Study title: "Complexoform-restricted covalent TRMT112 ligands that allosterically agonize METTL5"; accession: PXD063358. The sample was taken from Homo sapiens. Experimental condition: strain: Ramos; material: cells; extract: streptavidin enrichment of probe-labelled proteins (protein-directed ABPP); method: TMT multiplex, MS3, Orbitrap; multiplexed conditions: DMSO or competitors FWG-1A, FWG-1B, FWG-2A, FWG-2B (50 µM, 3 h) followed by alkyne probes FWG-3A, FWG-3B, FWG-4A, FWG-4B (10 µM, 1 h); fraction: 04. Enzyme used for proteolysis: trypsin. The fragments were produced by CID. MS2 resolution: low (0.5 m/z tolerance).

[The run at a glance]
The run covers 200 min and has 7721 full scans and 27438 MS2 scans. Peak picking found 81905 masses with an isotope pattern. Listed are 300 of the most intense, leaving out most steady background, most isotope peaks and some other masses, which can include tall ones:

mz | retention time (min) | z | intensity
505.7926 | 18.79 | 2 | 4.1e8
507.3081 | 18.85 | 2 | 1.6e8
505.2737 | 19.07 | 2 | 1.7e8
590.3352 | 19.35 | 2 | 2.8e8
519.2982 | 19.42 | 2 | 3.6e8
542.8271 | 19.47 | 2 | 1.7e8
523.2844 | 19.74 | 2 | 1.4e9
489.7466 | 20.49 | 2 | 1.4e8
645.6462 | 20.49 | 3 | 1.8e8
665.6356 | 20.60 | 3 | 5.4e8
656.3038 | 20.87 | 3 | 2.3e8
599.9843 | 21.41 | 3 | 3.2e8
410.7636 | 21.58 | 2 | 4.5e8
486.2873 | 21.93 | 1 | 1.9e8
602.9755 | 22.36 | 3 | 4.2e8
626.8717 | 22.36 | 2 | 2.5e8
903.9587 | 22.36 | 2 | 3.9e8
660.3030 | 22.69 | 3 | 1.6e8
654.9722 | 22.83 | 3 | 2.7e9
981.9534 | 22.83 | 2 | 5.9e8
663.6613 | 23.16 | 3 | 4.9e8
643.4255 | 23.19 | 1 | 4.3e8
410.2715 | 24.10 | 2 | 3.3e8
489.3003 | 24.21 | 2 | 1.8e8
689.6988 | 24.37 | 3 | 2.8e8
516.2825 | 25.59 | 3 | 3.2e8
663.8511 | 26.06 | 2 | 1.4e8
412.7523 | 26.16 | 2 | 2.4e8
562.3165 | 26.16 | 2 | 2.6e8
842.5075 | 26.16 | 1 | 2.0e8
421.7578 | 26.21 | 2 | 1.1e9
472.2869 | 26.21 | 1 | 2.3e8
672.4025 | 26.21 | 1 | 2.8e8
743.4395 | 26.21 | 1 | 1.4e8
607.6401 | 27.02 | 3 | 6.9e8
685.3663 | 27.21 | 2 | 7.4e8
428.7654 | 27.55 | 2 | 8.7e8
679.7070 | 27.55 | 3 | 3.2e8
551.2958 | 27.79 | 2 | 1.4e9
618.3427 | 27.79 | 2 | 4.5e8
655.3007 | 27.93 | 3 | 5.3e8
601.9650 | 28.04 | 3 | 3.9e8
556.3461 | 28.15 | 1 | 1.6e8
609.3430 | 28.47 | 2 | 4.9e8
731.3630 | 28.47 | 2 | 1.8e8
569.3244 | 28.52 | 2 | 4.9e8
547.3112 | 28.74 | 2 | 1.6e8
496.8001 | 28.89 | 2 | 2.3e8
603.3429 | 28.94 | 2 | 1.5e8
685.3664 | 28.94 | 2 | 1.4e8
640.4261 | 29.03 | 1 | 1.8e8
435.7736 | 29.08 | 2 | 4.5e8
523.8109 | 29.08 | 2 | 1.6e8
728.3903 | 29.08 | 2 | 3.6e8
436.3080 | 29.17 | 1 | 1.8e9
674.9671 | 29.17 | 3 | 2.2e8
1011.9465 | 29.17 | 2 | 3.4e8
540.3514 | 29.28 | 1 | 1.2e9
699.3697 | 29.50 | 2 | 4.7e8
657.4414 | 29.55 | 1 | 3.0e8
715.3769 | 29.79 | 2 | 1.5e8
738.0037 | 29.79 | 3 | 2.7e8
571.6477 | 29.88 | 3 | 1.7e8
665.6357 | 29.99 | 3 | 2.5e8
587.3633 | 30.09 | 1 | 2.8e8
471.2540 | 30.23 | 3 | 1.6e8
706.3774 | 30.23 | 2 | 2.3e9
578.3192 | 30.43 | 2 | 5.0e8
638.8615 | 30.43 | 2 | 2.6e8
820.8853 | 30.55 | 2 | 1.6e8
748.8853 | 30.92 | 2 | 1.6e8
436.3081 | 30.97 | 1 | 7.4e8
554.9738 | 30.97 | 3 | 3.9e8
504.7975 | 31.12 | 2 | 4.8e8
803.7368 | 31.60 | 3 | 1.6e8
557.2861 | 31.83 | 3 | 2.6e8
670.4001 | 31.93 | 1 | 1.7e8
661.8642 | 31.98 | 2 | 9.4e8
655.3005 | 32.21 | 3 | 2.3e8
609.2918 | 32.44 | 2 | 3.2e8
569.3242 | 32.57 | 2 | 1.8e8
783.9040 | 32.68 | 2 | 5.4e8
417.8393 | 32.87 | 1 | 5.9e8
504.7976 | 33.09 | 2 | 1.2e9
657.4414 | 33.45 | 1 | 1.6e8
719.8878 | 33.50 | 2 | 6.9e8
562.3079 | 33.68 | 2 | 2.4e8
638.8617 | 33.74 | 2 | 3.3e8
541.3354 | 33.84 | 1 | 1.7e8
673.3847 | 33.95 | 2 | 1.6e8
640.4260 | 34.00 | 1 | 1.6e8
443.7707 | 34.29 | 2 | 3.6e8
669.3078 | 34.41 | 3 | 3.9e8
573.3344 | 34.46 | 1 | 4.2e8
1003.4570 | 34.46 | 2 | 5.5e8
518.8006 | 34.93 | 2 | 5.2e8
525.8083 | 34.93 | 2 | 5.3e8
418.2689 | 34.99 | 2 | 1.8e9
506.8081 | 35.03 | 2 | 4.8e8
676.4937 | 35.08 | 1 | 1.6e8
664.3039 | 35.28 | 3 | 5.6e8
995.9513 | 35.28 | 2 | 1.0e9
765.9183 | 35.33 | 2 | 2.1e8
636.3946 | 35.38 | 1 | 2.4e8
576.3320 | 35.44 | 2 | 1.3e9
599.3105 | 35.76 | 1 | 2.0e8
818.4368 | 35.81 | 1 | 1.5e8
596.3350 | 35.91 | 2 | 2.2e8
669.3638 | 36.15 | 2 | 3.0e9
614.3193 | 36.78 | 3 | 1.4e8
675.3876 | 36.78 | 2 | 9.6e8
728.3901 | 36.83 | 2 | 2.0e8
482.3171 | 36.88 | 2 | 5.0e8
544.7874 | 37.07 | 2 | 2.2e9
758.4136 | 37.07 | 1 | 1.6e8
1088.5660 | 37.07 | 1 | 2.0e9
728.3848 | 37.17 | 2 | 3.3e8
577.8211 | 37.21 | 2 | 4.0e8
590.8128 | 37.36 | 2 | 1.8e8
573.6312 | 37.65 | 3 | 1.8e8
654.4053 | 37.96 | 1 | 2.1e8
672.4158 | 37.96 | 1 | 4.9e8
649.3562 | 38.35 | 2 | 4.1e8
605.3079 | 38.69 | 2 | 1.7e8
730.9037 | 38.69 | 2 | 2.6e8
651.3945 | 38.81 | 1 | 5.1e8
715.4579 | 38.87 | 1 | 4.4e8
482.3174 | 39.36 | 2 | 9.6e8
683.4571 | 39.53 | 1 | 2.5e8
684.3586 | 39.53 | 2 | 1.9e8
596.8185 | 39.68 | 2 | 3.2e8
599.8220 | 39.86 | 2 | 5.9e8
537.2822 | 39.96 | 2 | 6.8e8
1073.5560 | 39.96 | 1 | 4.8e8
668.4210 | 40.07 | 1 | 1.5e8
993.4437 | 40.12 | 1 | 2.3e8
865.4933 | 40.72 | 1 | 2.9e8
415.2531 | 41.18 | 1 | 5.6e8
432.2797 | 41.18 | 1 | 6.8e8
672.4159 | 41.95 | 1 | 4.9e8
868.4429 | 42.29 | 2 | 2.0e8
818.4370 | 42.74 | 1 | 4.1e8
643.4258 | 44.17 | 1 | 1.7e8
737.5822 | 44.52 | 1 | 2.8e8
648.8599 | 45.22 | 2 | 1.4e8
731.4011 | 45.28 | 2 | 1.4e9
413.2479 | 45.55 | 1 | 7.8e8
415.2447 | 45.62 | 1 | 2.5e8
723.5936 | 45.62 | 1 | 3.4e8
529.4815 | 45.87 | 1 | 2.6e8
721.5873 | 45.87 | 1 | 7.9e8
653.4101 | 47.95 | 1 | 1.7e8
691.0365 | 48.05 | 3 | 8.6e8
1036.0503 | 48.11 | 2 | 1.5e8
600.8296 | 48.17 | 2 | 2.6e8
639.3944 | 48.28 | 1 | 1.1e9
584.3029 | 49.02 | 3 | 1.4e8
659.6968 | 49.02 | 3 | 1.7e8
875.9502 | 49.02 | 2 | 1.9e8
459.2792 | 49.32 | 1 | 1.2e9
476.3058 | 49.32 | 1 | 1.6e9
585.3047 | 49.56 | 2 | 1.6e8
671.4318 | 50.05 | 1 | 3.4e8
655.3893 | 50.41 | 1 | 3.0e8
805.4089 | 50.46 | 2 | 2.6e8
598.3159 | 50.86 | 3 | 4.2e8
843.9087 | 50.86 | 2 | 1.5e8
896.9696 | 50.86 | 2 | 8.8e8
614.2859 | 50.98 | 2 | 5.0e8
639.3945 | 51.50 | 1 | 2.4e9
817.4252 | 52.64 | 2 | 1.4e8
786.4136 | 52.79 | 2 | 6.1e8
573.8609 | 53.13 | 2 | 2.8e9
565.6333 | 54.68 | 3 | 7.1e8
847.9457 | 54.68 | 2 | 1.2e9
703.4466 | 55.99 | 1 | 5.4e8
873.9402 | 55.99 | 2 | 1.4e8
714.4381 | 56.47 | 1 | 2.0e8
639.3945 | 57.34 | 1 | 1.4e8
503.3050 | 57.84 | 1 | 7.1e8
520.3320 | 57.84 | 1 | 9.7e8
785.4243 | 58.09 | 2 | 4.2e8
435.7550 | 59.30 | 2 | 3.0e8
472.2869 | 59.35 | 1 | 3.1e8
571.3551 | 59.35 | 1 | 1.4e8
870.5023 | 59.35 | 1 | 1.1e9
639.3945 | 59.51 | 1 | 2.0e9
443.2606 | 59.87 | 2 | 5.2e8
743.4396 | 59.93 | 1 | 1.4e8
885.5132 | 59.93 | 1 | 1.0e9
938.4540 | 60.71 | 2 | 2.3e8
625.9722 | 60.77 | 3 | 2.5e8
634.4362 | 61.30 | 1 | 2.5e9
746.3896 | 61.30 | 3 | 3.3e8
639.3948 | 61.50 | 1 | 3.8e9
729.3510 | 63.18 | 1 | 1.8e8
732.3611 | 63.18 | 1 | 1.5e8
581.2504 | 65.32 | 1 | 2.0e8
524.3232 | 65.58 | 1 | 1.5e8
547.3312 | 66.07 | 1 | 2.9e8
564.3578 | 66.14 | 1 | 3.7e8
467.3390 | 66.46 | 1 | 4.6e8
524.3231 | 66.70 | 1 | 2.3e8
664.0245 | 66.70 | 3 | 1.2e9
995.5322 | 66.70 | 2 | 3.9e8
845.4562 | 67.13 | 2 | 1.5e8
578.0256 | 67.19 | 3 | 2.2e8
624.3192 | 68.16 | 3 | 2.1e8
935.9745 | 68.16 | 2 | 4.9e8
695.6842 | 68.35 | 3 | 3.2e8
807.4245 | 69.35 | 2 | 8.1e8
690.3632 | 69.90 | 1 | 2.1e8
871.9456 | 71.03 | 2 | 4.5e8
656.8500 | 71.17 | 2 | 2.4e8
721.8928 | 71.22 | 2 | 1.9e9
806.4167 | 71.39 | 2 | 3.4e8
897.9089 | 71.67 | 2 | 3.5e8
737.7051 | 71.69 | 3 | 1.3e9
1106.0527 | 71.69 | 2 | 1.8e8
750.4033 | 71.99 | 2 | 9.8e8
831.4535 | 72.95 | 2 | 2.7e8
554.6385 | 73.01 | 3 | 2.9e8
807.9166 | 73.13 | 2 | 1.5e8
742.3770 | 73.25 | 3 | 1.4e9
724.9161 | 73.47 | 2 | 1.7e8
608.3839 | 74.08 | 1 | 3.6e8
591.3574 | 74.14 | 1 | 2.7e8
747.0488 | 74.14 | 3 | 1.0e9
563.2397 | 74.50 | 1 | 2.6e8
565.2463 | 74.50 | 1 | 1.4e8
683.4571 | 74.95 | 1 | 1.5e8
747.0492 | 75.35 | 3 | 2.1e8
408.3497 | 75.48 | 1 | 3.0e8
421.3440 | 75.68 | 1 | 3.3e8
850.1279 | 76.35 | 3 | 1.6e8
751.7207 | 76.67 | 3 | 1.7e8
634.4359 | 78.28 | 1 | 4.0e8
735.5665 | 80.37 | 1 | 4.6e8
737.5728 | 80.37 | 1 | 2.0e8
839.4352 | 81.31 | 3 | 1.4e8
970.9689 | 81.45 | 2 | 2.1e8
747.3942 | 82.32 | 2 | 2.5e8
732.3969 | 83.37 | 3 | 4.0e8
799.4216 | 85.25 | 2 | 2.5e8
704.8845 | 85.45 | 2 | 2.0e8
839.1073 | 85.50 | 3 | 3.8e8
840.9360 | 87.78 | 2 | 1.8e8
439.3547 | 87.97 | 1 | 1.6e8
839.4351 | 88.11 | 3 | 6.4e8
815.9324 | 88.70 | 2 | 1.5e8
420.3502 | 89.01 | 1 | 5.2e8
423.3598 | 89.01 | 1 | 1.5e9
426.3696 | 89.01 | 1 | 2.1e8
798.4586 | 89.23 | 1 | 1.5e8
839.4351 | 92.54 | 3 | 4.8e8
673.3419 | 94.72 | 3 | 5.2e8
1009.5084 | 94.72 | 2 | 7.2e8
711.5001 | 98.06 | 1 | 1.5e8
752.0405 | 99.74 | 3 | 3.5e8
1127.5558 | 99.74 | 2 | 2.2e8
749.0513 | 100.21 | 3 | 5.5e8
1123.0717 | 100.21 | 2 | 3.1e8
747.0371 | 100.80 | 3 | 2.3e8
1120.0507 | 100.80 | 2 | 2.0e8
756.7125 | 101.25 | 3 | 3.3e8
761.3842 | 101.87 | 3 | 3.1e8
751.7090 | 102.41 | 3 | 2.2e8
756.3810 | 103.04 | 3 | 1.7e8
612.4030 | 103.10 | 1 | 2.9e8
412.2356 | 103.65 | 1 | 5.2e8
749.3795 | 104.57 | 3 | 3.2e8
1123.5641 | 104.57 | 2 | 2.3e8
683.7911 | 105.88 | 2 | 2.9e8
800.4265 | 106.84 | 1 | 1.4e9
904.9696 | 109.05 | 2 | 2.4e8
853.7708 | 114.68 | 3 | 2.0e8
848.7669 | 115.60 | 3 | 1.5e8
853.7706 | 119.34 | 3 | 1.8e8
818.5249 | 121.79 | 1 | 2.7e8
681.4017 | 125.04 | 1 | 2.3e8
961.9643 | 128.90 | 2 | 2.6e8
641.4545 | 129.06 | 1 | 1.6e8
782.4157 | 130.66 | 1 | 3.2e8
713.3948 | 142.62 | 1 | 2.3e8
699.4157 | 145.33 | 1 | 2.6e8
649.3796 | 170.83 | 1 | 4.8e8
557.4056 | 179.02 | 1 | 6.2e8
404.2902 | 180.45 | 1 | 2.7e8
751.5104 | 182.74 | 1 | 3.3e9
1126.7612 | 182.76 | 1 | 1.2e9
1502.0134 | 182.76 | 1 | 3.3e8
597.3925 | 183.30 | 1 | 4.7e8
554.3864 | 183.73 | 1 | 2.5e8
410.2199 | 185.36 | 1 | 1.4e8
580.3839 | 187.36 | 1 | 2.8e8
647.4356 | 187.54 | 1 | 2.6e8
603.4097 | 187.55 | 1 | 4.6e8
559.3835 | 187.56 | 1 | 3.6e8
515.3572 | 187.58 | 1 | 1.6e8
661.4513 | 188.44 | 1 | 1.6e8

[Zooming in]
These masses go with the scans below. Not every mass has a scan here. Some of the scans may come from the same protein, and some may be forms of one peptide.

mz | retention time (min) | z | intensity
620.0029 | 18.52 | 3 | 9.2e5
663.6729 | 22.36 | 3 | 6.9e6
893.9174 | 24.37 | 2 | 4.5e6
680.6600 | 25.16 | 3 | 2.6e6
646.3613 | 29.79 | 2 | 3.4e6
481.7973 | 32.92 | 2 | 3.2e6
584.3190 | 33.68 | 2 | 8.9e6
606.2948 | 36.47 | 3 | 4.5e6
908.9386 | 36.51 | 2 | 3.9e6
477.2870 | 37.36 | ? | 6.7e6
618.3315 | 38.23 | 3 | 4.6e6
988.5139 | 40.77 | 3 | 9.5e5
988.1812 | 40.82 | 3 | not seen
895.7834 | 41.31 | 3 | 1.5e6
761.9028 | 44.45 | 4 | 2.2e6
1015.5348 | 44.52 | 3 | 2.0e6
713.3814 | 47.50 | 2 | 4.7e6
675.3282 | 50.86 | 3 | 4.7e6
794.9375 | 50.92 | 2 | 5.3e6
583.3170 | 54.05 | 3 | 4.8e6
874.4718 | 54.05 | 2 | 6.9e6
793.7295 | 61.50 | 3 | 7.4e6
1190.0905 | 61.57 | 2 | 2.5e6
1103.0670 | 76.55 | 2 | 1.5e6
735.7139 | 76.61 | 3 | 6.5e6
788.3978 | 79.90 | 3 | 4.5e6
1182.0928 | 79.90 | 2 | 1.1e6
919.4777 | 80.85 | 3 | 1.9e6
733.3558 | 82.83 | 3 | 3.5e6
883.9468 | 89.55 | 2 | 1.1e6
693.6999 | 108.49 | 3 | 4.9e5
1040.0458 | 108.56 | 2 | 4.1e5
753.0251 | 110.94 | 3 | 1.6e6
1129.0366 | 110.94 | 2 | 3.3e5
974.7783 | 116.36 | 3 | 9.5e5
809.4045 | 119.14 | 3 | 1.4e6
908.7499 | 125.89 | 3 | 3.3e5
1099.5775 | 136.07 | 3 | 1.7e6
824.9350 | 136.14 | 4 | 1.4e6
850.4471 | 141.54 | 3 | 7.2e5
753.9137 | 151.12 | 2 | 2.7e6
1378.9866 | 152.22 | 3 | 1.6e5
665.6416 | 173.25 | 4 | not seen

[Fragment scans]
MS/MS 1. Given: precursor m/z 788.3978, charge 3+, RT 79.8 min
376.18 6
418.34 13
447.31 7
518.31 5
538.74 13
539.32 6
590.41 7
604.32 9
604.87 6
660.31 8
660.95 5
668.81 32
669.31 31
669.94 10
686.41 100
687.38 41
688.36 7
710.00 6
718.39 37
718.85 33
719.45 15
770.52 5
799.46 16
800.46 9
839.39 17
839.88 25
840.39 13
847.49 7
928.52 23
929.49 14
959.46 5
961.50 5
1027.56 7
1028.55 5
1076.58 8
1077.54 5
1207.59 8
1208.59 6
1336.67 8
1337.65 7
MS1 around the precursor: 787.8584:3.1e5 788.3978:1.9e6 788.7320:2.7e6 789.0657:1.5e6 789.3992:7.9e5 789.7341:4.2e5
Best hit: (+304.21)-ITAQENDMEVELPAAANSR [99%]
Ion assignments:
  686.41 y7
  687.38 y7 iso1
  718.85 b10++
  668.81 b9++
  839.88 b12++
  928.52 y9
  799.46 y8
  929.49 y9 iso1
  538.74 b7++
  418.34 b1
  604.32 b8++
  800.46 y8 iso1
  660.31 b9-H2O++ or b9-NH3++
  1076.58 b7
  1207.59 b8
  1336.67 b9
  1027.56 y10
  590.41 b3
  447.31 y4
  847.49 b5
  1337.65 b9 iso1
  1208.59 b8 iso1
  376.18 y3
  1028.55 y10 iso1
  1077.54 b7 iso1
  518.31 y5
  961.50 b6

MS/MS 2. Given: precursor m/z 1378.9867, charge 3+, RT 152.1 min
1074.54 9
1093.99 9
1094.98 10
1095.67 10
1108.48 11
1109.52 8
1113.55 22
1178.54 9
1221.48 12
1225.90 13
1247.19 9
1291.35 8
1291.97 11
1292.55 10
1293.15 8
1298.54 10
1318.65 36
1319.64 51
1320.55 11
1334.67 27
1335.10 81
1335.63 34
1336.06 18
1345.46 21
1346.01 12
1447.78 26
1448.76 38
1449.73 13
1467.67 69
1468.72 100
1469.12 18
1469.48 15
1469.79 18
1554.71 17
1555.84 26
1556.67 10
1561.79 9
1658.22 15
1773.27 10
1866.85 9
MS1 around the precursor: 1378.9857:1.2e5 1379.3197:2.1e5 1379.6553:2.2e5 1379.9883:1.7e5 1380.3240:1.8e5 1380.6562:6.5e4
Best hit: (+304.21)-TSESITSNEDVSPDVC(+57.02)DEFTGIEPLSEDAIITGFR [60%]
Ion assignments:
  1335.10 y24++
  1467.67 b11
  1448.76 b24-H2O++
  1318.65 y12
  1335.63 b22-H2O++
  1447.78 y13
  1554.71 b12
  1221.48 y11
  1108.48 y10
  1291.35 y23++
  1109.52 y10 iso1

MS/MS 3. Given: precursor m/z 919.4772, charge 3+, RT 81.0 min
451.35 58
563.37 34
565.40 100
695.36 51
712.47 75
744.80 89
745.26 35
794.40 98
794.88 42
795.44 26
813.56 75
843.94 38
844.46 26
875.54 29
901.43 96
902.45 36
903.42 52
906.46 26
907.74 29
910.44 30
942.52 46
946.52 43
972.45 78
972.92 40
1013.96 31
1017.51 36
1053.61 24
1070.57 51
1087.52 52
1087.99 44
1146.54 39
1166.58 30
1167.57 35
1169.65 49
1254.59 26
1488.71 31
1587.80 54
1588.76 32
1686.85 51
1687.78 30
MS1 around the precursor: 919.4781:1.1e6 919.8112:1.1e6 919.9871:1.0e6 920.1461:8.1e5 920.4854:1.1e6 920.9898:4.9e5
Best hit: (+304.21)-EEPQSAAEQDVVVQETFNK(+304.21) [99%]
Ion assignments:
  565.40 y2
  794.40 b12++
  744.80 b11++
  972.45 b15++
  813.56 y4
  712.47 y3
  451.35 y1
  1587.80 b12
  1087.52 b17-H2O++
  1070.57 y6
  1686.85 b13
  695.36 b10++
  1169.65 y7
  942.52 y5
  946.52 b6
  1146.54 b8
  843.94 b13++
  1017.51 b7
  563.37 b2
  1588.76 b12 iso1
  1013.96 b16-H2O++
  1488.71 b11
  1687.78 b13 iso1
  875.54 b5
  907.74 b14++
  906.46 y13++
  1053.61 y6-NH3

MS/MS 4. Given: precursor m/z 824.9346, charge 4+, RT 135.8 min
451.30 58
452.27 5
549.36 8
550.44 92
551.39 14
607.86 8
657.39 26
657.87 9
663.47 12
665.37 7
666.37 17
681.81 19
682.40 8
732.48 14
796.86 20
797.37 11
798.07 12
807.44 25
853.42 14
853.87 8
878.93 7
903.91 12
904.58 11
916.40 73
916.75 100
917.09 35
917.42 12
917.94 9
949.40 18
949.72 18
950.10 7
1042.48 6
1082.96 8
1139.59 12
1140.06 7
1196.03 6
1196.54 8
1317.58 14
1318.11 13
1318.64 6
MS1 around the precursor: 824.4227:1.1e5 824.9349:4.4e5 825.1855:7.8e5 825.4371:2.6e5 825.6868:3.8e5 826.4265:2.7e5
Best hit: QEDK(+304.21)DDLDVTELTNEDLLDQLVK(+304.21) [99%]
Ion assignments:
  550.44 y2
  451.30 y1
  917.09 y13++
  681.81 b9++
  732.48 b10++
  551.39 y2 iso1
  1317.58 b20++
  903.91 b13++
  663.47 y3
  1139.59 b17++
  797.37 b11++
  1082.96 b16++
  1196.54 b18++
  853.87 b12++
  452.27 y1 iso1

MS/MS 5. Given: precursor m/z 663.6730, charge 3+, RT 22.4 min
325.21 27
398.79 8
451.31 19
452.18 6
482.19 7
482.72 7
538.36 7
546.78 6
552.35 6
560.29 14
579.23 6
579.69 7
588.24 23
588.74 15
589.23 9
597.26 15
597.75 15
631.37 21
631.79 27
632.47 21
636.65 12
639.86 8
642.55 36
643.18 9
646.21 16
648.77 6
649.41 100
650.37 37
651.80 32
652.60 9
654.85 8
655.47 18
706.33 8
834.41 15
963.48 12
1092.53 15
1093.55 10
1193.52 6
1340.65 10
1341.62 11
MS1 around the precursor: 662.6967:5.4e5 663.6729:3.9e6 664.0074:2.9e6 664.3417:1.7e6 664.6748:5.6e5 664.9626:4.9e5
Best hit: (+304.21)-TGDQQEETM(+15.99)PTK(+304.21) [99%]
Ion assignments:
  649.41 y3
  650.37 y3 iso1
  642.55 y8++
  325.21 y3++
  588.24 b8-H2O++
  631.37 y3-H2O
  451.31 y1
  834.41 b5
  597.26 b8++
  1092.53 b7
  560.29 b3-H2O
  963.48 b6
  1093.55 b7 iso1
  1340.65 b9
  706.33 b4 or y9++
  398.79 y4++
  482.19 b6++
  552.35 y2
  546.78 b7++
  452.18 y1 iso1
  1193.52 b8

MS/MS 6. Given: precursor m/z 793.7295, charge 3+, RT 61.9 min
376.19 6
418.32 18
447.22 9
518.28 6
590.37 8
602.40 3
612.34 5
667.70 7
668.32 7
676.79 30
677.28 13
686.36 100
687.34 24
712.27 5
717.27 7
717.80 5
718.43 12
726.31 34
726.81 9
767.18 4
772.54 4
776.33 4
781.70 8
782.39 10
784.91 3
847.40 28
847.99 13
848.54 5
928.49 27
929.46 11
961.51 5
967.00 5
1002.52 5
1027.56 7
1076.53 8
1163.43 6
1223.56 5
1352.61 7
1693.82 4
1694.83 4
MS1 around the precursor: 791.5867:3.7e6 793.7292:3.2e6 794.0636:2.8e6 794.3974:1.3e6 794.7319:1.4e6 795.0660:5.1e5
Compared with scan 1, the neutral mass is about 16.00 Da heavier. Shared peaks include scan 1's b6, b7, y3, y4, y5, y7, y9 and y10. Moved by the same mass, divided by the ion's charge: scan 1's b8 to 1223.56, b8++ to 612.34, b9 to 1352.61, b9++ to 676.79.
Best hit: (+304.21)-ITAQENDM(+15.99)EVELPAAANSR [99%]
Ion assignments:
  686.36 y7
  726.31 b10++
  676.79 b9++
  847.40 b5 or b12++
  928.49 y9
  687.34 y7 iso1
  418.32 b1
  718.43 b4
  929.46 y9 iso1
  447.22 y4
  590.37 b3
  1076.53 b7
  1027.56 y10
  1352.61 b9
  717.27 b10-H2O++
  518.28 y5
  376.19 y3
  961.51 b6
  1002.52 b16++
  1223.56 b8
  612.34 b8++
  967.00 b15++
  1693.82 b12
  767.18 y14++
  1694.83 b12 iso1

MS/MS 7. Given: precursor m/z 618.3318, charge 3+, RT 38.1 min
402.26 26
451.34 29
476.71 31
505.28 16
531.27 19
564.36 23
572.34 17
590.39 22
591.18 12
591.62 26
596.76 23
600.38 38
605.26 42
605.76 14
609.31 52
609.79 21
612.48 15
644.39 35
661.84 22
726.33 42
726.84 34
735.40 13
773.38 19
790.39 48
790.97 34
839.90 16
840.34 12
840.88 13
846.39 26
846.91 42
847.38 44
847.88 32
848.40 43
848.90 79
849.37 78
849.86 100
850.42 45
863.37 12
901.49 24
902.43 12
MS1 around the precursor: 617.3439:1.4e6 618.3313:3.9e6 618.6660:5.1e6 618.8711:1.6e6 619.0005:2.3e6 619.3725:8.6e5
Best hit: (+304.21)-RQYAEQELEQVR [99%]
Ion assignments:
  790.39 b10++
  726.33 b9++
  605.26 b7++
  644.39 y5
  476.71 b5++
  451.34 y7++
  402.26 y3
  901.49 y7
  661.84 b8++
  531.27 y4
  773.38 y6
  572.34 b2-NH3
  839.90 b11++
  612.48 p-H2O+++
  735.40 b3-NH3
  902.43 y7 iso1

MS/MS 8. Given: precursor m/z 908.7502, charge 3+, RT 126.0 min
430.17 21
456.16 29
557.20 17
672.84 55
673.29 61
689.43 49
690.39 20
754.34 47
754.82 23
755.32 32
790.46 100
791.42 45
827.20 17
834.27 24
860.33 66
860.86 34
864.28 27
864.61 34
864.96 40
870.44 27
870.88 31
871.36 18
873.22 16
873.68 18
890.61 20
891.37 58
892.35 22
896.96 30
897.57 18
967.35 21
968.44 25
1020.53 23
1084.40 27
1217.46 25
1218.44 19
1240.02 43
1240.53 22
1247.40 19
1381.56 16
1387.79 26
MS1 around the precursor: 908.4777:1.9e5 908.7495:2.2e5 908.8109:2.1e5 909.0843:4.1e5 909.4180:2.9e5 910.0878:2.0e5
Best hit: (+304.21)-LGTITPDGADVYSYDEDDM(+15.99)VLD [60%]
Ion assignments:
  790.46 b5
  673.29 b11++
  689.43 b4
  754.34 b12++
  791.42 b5 iso1
  1240.02 b20++
  1217.46 y10
  834.27 y7-H2O
  967.35 y8
  690.39 b4 iso1
  1218.44 y10 iso1

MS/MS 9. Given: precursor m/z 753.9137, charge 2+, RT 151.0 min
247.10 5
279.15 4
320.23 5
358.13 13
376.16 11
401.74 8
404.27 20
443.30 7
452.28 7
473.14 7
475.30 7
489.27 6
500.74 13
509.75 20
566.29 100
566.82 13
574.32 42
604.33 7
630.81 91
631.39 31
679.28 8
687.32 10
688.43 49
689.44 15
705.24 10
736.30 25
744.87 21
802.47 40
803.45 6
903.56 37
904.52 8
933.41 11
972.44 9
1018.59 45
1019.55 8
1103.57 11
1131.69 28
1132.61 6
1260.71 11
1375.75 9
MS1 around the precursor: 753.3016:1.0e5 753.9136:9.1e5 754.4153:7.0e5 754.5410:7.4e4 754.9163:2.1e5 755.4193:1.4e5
Best hit: (+304.21)-VAVDLTDLEDL [99%]
Ion assignments:
  1018.59 b7
  574.32 b3
  802.47 b5
  903.56 b6
  1131.69 b8
  744.87 p-H2O++
  404.27 b1
  689.44 b4
  358.13 y3-H2O
  1260.71 b9
  376.16 y3
  1103.57 y10
  933.41 y8
  687.32 y6-H2O
  705.24 y6
  1375.75 b10
  904.52 b6 iso1
  1019.55 b7 iso1
  604.33 y5
  475.30 b2
  1132.61 b8 iso1
  803.45 b5 iso1
  489.27 y4
  247.10 y2

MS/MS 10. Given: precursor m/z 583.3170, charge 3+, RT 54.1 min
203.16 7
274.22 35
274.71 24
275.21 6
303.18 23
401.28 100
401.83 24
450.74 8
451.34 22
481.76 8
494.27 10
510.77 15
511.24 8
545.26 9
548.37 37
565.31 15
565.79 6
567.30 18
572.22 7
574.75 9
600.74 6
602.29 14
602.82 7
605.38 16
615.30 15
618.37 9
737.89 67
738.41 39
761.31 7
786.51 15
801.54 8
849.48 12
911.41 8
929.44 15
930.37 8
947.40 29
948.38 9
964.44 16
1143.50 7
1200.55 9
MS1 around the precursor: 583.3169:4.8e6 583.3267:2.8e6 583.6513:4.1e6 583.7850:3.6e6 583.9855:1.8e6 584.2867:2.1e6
Best hit: SAADSISESVPVGPK(+304.21) [99%]
Ion assignments:
  401.28 y5++
  548.37 y2
  947.40 b10
  274.71 y2++
  303.18 y3++
  451.34 y1
  605.38 y3
  929.44 b10-H2O
  786.51 y13-H2O++
  602.29 y9++
  494.27 y7++
  1200.55 b13
  545.26 b6
  948.38 b10 iso1
  450.74 y6++
  801.54 y5
  930.37 b10-H2O iso1
  761.31 b8
  1143.50 b12
  572.22 b12++
  600.74 b13++

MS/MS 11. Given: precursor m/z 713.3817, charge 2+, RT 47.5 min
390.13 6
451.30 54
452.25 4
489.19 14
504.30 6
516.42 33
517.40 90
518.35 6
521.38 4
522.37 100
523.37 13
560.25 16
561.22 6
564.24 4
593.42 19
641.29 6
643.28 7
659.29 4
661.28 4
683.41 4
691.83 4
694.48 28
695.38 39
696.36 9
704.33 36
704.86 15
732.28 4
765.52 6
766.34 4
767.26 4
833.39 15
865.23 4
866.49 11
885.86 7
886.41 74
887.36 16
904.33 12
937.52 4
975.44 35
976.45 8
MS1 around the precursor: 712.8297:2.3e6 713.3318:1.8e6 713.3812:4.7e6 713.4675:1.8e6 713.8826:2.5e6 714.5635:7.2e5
Best hit: (+42.01)-M(+15.99)EAVATATAAK(+304.21) [99%]
Ion assignments:
  522.37 y2
  886.41 b9-H2O
  451.30 y1
  704.33 p-H2O++
  975.44 b10
  694.48 y4
  593.42 y3
  887.36 b9-H2O iso1
  560.25 b5
  833.39 b8
  489.19 b4
  523.37 y2 iso1
  904.33 b9
  866.49 y6
  976.45 b10 iso1
  643.28 b6-H2O
  390.13 b3
  561.22 b5 iso1
  765.52 y5
  504.30 y2-H2O
  661.28 b6
  452.25 y1 iso1
  937.52 y7
  766.34 y5 iso1
  732.28 b7

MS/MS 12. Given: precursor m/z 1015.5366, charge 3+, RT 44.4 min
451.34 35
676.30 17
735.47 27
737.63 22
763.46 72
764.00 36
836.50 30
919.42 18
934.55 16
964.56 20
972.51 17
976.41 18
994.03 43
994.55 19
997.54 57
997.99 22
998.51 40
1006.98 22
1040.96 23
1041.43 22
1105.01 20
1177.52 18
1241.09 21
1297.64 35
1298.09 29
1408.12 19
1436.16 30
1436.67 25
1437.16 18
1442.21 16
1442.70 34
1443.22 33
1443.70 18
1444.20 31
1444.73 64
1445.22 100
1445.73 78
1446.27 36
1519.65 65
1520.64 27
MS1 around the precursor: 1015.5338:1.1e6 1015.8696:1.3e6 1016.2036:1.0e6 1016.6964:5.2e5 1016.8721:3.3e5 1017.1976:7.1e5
Best hit: (+304.21)-QNENEEENLDK(+304.21)EQTGNLK(+304.21) [99%]
Ion assignments:
  763.46 y8++
  1519.65 b10
  451.34 y1
  1297.64 b17++
  836.50 y5
  735.47 y4
  1520.64 b10 iso1
  1040.96 b12++
  1105.01 b13++
  964.56 y6
  1177.52 b7
  976.41 b11++
  919.42 b5
  676.30 b3
  934.55 y11++

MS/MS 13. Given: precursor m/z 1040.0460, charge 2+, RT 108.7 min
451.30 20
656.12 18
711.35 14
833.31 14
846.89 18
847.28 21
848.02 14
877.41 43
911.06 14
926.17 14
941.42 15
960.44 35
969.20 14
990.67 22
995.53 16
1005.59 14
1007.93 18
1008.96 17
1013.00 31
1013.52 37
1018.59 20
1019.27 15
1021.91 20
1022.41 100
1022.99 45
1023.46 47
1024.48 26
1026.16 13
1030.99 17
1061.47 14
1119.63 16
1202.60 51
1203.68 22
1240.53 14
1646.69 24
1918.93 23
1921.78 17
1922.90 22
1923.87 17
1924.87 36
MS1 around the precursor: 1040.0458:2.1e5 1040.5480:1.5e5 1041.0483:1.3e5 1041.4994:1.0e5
Best hit: (+304.21)-QSNQDLETLSEELIR [90%]
Ion assignments:
  1202.60 y10
  877.41 b5
  960.44 y8
  1646.69 y14
  990.67 b6
  1203.68 y10 iso1
  1030.99 p-H2O++
  1119.63 b7

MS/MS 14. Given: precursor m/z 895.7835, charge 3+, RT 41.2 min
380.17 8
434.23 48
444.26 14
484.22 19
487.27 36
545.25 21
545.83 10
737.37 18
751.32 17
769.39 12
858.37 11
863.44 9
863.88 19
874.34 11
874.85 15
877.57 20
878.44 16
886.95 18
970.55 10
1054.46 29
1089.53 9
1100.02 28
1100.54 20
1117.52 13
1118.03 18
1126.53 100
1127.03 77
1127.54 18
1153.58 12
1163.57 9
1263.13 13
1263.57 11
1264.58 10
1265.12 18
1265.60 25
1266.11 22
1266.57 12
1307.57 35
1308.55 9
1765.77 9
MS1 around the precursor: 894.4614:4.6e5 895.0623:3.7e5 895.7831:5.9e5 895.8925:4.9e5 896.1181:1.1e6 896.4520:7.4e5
Best hit: (+304.21)-EPPASALPGSQAADSDREDAAVAR [90%]
Ion assignments:
  1126.53 y23++
  434.23 b1
  487.27 y5
  1100.02 b19++
  545.25 y10++
  1117.52 y23-H2O++
  858.37 y17++
  970.55 b7
  1089.53 y10

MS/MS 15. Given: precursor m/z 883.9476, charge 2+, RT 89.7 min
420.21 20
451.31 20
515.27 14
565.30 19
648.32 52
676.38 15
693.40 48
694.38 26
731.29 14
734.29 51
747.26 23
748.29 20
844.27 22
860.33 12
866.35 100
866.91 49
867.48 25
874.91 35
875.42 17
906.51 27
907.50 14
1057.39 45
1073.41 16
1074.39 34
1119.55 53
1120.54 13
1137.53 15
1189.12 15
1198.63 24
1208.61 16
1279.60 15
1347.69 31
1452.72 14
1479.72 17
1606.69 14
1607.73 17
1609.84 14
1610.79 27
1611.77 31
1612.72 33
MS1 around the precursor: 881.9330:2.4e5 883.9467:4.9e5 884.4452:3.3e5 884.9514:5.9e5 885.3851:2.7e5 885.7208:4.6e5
Best hit: (+304.21)-DLDC(+57.02)SLEAAAELR [99%]
Ion assignments:
  1119.55 y10
  648.32 b3
  874.91 p-H2O++
  1347.69 y12
  420.21 b1
  1479.72 b11
  1208.61 b8
  1137.53 b7
  1279.60 b9
  515.27 b2-H2O
  1120.54 y10 iso1

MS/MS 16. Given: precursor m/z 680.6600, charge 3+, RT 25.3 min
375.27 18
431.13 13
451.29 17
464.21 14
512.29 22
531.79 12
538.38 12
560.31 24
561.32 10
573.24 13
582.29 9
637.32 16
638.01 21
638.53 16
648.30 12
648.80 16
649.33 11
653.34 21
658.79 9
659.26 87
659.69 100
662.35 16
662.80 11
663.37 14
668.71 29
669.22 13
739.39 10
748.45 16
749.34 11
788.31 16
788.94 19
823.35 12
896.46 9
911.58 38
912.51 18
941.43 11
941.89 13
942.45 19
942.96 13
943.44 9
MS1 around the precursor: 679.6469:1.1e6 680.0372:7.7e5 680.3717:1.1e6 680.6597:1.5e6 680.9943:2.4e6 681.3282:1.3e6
Best hit: (+304.21)-M(+15.99)VSEEM(+15.99)EEQVHSIR [90%]
Ion assignments:
  512.29 y4
  375.27 y3
  638.53 b3
  637.32 y10++
  739.39 y6
  896.46 b5

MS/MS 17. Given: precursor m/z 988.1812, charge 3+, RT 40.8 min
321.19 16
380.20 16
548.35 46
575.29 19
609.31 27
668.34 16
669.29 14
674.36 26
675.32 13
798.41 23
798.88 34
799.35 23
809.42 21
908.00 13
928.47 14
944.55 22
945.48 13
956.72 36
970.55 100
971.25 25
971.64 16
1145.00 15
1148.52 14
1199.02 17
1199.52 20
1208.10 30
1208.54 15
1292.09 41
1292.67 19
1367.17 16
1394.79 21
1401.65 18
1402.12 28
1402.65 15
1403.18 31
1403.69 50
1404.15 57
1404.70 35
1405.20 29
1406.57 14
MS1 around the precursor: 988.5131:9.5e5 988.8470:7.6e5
Best hit: (+304.21)-AQAVSEEEEEEEGK(+304.21)SSSPK(+304.21) [90%]
Ion assignments:
  548.35 y2
  1208.10 b17++
  674.36 b4
  809.42 y5
  575.29 b3
  1199.02 b17-H2O++
  1145.00 y15++
  1406.57 b10
  1148.52 b8
  675.32 b4 iso1
  908.00 y11++

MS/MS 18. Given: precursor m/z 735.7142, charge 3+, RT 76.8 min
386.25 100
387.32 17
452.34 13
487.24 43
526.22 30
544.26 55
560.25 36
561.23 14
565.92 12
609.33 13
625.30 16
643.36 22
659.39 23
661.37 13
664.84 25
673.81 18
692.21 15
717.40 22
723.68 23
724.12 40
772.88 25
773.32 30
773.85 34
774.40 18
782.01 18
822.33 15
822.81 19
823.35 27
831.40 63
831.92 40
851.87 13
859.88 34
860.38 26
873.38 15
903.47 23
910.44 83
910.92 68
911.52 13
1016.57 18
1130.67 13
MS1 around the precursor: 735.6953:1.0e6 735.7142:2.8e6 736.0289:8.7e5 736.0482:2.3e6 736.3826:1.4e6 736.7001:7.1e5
Best hit: (+304.21)-DLQLELNSESEVGTPGGR [99%]
Ion assignments:
  386.25 y4
  910.44 b14++
  831.40 b12++
  544.26 y6
  487.24 y5
  859.88 b13++
  664.84 b9-H2O++
  772.88 y15++ or b11-H2O++
  903.47 b5
  643.36 y7
  717.40 b10++
  673.81 b9++
  782.01 b11++
  1016.57 b6
  387.32 y4 iso1
  625.30 y7-H2O
  609.33 b8++
  661.37 b3
  1130.67 b7

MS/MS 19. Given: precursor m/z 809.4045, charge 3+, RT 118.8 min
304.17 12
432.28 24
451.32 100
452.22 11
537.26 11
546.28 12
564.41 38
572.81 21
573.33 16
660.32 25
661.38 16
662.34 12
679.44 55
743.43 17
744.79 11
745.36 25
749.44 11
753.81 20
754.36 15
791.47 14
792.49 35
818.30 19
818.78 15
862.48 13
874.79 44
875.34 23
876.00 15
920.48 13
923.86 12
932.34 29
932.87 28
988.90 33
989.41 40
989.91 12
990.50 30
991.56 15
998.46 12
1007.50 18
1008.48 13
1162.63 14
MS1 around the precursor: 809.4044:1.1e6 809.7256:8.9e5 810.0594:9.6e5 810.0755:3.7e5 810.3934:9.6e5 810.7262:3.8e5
Best hit: (+304.21)-DLESLQTAEQSLM(+15.99)DLQER [99%]
Ion assignments:
  988.90 b15-H2O++
  660.32 y5
  432.28 y3
  753.81 b11++
  1007.50 y8
  1162.63 b8
  862.48 b5
  1008.48 y8 iso1
  920.48 y7
  998.46 b15++
  304.17 y2
  749.44 b4

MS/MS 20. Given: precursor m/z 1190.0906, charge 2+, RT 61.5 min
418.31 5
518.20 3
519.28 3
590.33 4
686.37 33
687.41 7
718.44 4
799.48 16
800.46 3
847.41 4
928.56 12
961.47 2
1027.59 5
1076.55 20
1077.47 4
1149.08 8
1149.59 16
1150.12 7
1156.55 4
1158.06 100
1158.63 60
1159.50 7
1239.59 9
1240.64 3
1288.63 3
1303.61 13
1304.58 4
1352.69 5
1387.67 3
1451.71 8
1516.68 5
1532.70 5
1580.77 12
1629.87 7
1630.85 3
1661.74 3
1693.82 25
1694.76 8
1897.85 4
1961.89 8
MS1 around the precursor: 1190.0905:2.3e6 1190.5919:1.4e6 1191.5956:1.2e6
Same neutral mass as scan 6, at another charge and at about the same time. The peaks in common include that scan's b6, b7, b9, b12, y5, y7, y9 and y10.
Best hit: (+304.21)-ITAQENDM(+15.99)EVELPAAANSR [99%]
Ion assignments:
  686.37 y7
  1693.82 b12
  1076.55 b7
  799.48 y8
  1303.61 y12
  928.56 y9
  1580.77 b11
  1451.71 b10
  1694.76 b12 iso1
  1961.89 y18
  687.41 y7 iso1
  418.31 b1
  1027.59 y10
  1532.70 y14
  1352.69 b9
  1304.58 y12 iso1
  847.41 b5
  1156.55 y11
  1077.47 b7 iso1
  718.44 b4
  590.33 b3
  1661.74 y15
  519.28 b2
  800.46 y8 iso1
  518.20 y5
  961.47 b6

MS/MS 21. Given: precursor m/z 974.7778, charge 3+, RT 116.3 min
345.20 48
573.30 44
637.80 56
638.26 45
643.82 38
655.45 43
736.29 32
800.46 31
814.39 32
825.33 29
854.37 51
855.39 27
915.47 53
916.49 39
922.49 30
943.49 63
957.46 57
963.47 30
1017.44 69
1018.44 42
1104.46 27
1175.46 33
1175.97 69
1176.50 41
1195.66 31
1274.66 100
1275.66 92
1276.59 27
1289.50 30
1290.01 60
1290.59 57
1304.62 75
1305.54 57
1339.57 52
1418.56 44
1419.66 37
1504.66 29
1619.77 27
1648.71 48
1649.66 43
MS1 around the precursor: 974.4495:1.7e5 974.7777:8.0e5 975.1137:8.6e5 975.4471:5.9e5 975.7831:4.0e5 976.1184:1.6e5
Best hit: (+304.21)-DGDFDYSTVDDNPDFDNLDIVAR [90%]
Ion assignments:
  1274.66 y11
  1275.66 y11 iso1
  1304.62 b9
  1017.44 b6
  1175.97 b18++
  1290.01 b20++
  1305.54 b9 iso1
  637.80 y11++
  915.47 y8
  1339.57 b21++
  854.37 b5
  1648.71 b12
  345.20 y3
  573.30 y5
  1649.66 b12 iso1
  1018.44 b6 iso1
  916.49 y8 iso1
  800.46 y7
  825.33 b12++
  855.39 b5 iso1
  1104.46 b7

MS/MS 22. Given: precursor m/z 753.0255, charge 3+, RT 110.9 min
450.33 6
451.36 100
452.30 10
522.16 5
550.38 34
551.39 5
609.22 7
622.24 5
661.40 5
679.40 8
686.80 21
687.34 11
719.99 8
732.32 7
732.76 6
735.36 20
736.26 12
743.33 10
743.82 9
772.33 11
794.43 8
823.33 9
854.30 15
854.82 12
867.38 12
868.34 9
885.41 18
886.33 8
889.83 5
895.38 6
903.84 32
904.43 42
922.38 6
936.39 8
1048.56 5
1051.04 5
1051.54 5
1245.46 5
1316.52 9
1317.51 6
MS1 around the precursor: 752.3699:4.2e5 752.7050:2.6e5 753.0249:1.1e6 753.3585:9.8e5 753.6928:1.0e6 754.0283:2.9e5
Best hit: TYDAASYIC(+57.02)EAAFDEVK(+304.21) [99%]
Ion assignments:
  451.36 y1
  550.38 y2
  903.84 b16++ or y13++
  686.80 y9++
  885.41 b8
  854.30 b15++
  867.38 b8-H2O
  772.33 b7
  452.30 y1 iso1
  743.33 y10++
  1316.52 b12
  794.43 y4
  679.40 y3
  886.33 b8 iso1
  732.32 b13++
  609.22 b6
  1317.51 b12 iso1
  661.40 y3-H2O
  551.39 y2 iso1
  522.16 b5
  1245.46 b11

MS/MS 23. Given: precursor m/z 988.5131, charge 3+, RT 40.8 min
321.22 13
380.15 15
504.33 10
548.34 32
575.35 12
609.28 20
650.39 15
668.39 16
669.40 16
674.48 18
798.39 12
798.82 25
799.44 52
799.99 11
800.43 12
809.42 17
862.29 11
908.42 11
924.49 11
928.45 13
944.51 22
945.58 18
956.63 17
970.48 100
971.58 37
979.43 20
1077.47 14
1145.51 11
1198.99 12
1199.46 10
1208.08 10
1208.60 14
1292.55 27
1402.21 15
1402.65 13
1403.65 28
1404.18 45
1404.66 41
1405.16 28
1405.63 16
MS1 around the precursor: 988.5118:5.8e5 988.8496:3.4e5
Best hit: (+304.21)-AQAVSEEEEEEEGK(+304.21)SSSPK(+304.21) isolated at M+1 [80%]
Ion assignments:
  548.34 y2
  674.48 b4
  809.42 y5
  1077.47 b14++
  575.35 b3
  1198.99 b17-H2O++
  1145.51 y15++
  908.42 y11++
  1208.08 b17++
  504.33 b2

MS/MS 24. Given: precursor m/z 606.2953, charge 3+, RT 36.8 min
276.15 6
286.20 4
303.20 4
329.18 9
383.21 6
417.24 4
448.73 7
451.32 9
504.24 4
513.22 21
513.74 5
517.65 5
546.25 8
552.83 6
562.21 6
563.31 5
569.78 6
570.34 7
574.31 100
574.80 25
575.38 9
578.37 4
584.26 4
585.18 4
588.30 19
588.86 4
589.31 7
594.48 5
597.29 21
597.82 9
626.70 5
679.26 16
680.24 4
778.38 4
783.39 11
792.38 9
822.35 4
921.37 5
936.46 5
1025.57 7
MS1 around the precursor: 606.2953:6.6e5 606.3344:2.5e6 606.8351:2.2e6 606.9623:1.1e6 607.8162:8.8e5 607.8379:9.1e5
Best hit: (+304.21)-TM(+15.99)TELEIDM(+15.99)NQR [90%]
Ion assignments:
  513.22 b6++
  679.26 y5
  783.39 b4
  792.38 y6
  546.25 y4-H2O
  1025.57 b6
  569.78 b7++
  921.37 y7
  417.24 y3
  504.24 b6-H2O++
  680.24 y5 iso1
  286.20 y2-NH3
  303.20 y2

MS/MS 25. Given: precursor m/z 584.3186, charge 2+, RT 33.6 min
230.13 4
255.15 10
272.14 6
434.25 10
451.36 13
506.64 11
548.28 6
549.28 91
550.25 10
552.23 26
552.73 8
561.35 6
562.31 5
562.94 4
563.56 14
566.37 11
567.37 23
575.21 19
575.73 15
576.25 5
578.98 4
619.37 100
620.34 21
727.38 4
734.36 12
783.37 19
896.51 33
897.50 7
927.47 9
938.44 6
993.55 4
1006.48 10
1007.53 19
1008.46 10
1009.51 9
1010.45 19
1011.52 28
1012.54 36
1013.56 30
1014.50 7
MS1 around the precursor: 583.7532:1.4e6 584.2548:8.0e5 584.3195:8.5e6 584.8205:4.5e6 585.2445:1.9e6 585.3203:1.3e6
Best hit: (+304.21)-EDAYIPR [99%]
Ion assignments:
  619.37 y5
  549.28 b2
  896.51 b5
  620.34 b3
  783.37 b4
  575.21 p-H2O++
  734.36 y6
  550.25 b2 iso1
  255.15 y2-NH3
  434.25 b1
  897.50 b5 iso1
  272.14 y2
  548.28 y4
  993.55 b6

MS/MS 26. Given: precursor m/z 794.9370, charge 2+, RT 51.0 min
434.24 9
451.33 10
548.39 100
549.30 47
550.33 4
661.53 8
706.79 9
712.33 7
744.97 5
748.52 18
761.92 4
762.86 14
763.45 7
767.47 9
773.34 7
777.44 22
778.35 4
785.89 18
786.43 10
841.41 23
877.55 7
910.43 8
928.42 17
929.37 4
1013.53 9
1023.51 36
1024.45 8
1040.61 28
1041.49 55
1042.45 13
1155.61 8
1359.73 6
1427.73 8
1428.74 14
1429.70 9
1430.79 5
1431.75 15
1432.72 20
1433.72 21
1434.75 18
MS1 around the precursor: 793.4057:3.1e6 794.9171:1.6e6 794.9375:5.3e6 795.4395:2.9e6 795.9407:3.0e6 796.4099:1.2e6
Best hit: (+304.21)-EDYESLPK(+304.21) [99%]
Ion assignments:
  548.39 y2
  1041.49 b6
  1023.51 b6-H2O
  1040.61 y6
  841.41 b4
  748.52 y4
  785.89 p-H2O++
  928.42 b5
  1042.45 b6 iso1
  451.33 y1
  1013.53 a6
  434.24 b1
  910.43 b5-H2O
  1155.61 y7
  1024.45 b6-H2O iso1
  661.53 y3
  712.33 b3
  877.55 y5
  929.37 b5 iso1

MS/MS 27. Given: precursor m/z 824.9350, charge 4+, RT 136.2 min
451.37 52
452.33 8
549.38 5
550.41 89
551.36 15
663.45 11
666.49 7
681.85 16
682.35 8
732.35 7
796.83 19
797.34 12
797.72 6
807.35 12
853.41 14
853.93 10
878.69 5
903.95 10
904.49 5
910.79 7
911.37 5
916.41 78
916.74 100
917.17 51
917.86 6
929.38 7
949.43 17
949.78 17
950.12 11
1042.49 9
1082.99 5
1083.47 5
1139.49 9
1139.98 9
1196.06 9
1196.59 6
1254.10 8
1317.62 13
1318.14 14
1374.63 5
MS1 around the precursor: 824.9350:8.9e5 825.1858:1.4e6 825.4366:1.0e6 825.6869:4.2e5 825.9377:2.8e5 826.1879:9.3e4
The same precursor as scan 4 and at about the same time. Recurring here: that scan's b11++, b13++, b17++, b18++, b20++, y1, y2 and y3.
Best hit: QEDK(+304.21)DDLDVTELTNEDLLDQLVK(+304.21) [99%]
Ion assignments:
  550.41 y2
  451.37 y1
  681.85 b9++
  551.36 y2 iso1
  853.41 b12++ or y12++
  1317.62 b20++
  797.34 b11++
  663.45 y3
  903.95 b13++
  1139.49 b17++
  1196.06 b18++
  452.33 y1 iso1
  1254.10 b19++
  732.35 b10++
  1083.47 b16++
  1374.63 b21++

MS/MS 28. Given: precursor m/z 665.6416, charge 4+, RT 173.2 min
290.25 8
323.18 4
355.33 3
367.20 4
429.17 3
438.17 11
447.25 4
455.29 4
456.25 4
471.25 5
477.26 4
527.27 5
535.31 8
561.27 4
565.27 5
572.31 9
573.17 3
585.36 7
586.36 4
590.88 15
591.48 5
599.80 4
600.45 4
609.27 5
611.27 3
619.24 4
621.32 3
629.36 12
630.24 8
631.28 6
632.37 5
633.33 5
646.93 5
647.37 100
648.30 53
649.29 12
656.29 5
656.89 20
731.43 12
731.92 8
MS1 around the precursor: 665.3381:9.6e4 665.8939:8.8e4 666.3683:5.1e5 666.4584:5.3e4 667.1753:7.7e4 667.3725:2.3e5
Best hit: (+304.21)-ALSFLGFSAPTPIQALTLAPAIR [60%]
Ion assignments:
  731.43 y14++
  456.25 y4

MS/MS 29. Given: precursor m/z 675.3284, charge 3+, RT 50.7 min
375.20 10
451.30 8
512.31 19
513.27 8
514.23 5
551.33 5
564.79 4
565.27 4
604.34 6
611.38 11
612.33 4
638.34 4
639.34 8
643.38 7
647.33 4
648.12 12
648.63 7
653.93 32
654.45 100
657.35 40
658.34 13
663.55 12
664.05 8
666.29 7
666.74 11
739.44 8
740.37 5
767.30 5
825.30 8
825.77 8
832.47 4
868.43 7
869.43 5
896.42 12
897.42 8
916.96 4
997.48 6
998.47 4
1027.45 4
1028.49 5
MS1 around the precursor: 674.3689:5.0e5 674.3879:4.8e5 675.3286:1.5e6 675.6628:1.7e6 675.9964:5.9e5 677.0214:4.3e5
Relative to scan 16, the neutral mass is about 15.99 Da lighter. Shared peaks include scan 16's b3, b5, y3, y4 and y6.
Best hit: (+304.21)-M(+15.99)VSEEMEEQVHSIR [99%]
Ion assignments:
  512.31 y4
  896.42 b5
  611.38 y5
  375.20 y3
  739.44 y6
  513.27 y4 iso1
  897.42 b5 iso1
  825.30 b11++
  868.43 y7
  643.38 b8++
  997.48 y8
  551.33 b2
  767.30 b4
  869.43 y7 iso1
  1027.45 b6
  998.47 y8 iso1
  612.33 y5 iso1
  564.79 y9++
  638.34 b3

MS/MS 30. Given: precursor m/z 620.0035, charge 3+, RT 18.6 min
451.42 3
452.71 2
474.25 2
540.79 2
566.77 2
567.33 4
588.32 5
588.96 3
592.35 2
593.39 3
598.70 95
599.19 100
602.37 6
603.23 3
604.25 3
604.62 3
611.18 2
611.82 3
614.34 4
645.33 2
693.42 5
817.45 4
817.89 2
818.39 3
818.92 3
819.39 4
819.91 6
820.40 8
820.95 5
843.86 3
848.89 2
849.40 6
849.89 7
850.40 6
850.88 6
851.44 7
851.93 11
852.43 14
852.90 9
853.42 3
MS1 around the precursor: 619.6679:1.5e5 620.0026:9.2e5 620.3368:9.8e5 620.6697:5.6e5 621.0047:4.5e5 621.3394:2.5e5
Best hit: (+304.21)-GQREEVEQM(+15.99)K(+304.21) [90%]
Ion assignments:
  598.70 y2
  451.42 y1

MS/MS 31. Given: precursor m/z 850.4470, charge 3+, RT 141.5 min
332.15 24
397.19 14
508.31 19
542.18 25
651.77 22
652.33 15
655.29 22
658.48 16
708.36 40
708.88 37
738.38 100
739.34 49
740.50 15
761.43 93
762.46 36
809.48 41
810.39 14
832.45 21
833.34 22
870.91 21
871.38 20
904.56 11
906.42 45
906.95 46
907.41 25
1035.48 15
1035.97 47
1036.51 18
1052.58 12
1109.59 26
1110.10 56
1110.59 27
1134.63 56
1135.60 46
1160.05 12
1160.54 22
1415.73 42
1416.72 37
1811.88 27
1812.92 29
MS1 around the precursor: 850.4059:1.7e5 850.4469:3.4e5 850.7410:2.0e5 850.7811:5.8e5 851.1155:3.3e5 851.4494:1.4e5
Best hit: (+304.21)-GTGLQPGEEELPDIAPPLVTPD [60%]
Ion assignments:
  738.38 y7
  761.43 b5
  1134.63 y11
  739.34 y7 iso1
  906.95 b15++
  1135.60 y11 iso1
  1415.73 b11
  809.48 y8
  708.36 b11++
  1416.72 b11 iso1
  762.46 b5 iso1
  1812.92 b15 iso1
  1811.88 b15
  1109.59 b19++
  332.15 y3
  1160.54 b20++
  651.77 b10++
  870.91 b14++
  810.39 y8 iso1
  904.56 y9-H2O

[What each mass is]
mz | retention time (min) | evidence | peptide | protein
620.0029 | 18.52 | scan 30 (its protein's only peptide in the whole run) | (+304.21)-GQREEVEQM(+15.99)K(+304.21) | HSPBP1 (rests on one peptide)
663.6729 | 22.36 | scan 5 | (+304.21)-TGDQQEETM(+15.99)PTK(+304.21) | BUB1B
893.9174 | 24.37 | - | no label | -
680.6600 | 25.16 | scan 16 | (+304.21)-M(+15.99)VSEEM(+15.99)EEQVHSIR | KIF2C
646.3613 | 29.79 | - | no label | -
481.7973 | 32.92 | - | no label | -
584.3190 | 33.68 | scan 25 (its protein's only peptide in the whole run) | (+304.21)-EDAYIPR | ABHD18 (rests on one peptide)
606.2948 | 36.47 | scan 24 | (+304.21)-TM(+15.99)TELEIDM(+15.99)NQR | USP5
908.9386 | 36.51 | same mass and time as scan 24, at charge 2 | (+304.21)-TM(+15.99)TELEIDM(+15.99)NQR | USP5
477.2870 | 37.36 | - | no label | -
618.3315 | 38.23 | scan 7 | (+304.21)-RQYAEQELEQVR | STIM2
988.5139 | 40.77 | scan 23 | (+304.21)-AQAVSEEEEEEEGK(+304.21)SSSPK(+304.21) isolated at M+1 (uncertain) | DDX24, if the peptide is right
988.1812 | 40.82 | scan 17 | (+304.21)-AQAVSEEEEEEEGK(+304.21)SSSPK(+304.21) | DDX24
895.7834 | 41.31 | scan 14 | (+304.21)-EPPASALPGSQAADSDREDAAVAR | SNAPC3
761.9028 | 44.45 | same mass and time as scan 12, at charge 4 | (+304.21)-QNENEEENLDK(+304.21)EQTGNLK(+304.21) | DDX24
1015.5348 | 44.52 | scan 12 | (+304.21)-QNENEEENLDK(+304.21)EQTGNLK(+304.21) | DDX24
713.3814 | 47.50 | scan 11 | (+42.01)-M(+15.99)EAVATATAAK(+304.21) | CCDC97
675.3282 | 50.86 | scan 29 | (+304.21)-M(+15.99)VSEEMEEQVHSIR | KIF2C
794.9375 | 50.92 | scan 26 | (+304.21)-EDYESLPK(+304.21) | SAMHD1
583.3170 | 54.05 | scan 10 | SAADSISESVPVGPK(+304.21) | USP5
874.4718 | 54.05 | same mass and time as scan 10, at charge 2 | SAADSISESVPVGPK(+304.21) | USP5
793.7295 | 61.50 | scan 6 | (+304.21)-ITAQENDM(+15.99)EVELPAAANSR | KIF2C
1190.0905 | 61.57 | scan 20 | (+304.21)-ITAQENDM(+15.99)EVELPAAANSR | KIF2C
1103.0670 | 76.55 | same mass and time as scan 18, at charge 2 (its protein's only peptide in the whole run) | (+304.21)-DLQLELNSESEVGTPGGR | ID1 (rests on one peptide)
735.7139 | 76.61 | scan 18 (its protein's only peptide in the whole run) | (+304.21)-DLQLELNSESEVGTPGGR | ID1 (rests on one peptide)
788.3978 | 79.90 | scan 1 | (+304.21)-ITAQENDMEVELPAAANSR | KIF2C
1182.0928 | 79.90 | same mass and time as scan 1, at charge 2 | (+304.21)-ITAQENDMEVELPAAANSR | KIF2C
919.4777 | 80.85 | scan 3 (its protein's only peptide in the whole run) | (+304.21)-EEPQSAAEQDVVVQETFNK(+304.21) | PRDM2 (rests on one peptide)
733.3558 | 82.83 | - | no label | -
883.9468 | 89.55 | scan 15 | (+304.21)-DLDC(+57.02)SLEAAAELR | SNAPC3
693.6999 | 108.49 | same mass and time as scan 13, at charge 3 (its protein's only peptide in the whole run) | (+304.21)-QSNQDLETLSEELIR | CCDC88C (rests on one peptide)
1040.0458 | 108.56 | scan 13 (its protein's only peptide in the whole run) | (+304.21)-QSNQDLETLSEELIR | CCDC88C (rests on one peptide)
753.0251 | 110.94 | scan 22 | TYDAASYIC(+57.02)EAAFDEVK(+304.21) | TMPO
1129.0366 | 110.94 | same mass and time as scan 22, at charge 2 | TYDAASYIC(+57.02)EAAFDEVK(+304.21) | TMPO
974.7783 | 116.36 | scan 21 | (+304.21)-DGDFDYSTVDDNPDFDNLDIVAR | CCDC97
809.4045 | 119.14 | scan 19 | (+304.21)-DLESLQTAEQSLM(+15.99)DLQER | STIM2
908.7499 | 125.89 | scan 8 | (+304.21)-LGTITPDGADVYSYDEDDM(+15.99)VLD (uncertain) | USP5, if the peptide is right
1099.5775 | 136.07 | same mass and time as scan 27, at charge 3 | QEDK(+304.21)DDLDVTELTNEDLLDQLVK(+304.21) | TMPO
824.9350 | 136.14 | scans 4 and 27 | QEDK(+304.21)DDLDVTELTNEDLLDQLVK(+304.21) | TMPO
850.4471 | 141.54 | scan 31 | (+304.21)-GTGLQPGEEELPDIAPPLVTPD (uncertain) | USP5, if the peptide is right
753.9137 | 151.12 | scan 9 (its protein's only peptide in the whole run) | (+304.21)-VAVDLTDLEDL | TRAF5 (rests on one peptide)
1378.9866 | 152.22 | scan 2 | (+304.21)-TSESITSNEDVSPDVC(+57.02)DEFTGIEPLSEDAIITGFR (uncertain) | BUB1B, if the peptide is right
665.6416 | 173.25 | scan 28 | (+304.21)-ALSFLGFSAPTPIQALTLAPAIR (uncertain) | DDX24, if the peptide is right

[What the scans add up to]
- Scans 1, 6, 16, 20 and 29: 2 peptides of Kinesin-like protein KIF2C (KIF2C, Q99661). These scans cover residues 122-140 and 164-177 of its 725 residues.
- Scans 4, 22 and 27: 2 peptides of Lamina-associated polypeptide 2, isoform alpha (TMPO, P42166). These scans cover residues 104-126 and 621-637 of its 694 residues.
- Scans 7 and 19: 2 peptides of Stromal interaction molecule 2 (STIM2, Q9P246). These scans cover residues 251-268 and 318-329 of its 746 residues.
- Scans 10 and 24: 2 peptides of Ubiquitin carboxyl-terminal hydrolase 5 (USP5, P45974). These scans cover residues 292-303 and 779-793 of its 858 residues. Scans 8 and 31 may belong here too.
- Scans 11 and 21: 2 peptides of Coiled-coil domain-containing protein 97 (CCDC97, Q96F63). These scans cover residues 1-11 and 298-320 of its 343 residues.
- Scans 12 and 17: 2 peptides of ATP-dependent RNA helicase DDX24 (DDX24, Q9GZR7). These scans cover residues 78-96 and 353-370 of its 859 residues. Scans 23 and 28 may belong here too.
- Scans 14 and 15: 2 peptides of snRNA-activating protein complex subunit 3 (SNAPC3, Q92966). These scans cover residues 65-101 of its 411 residues.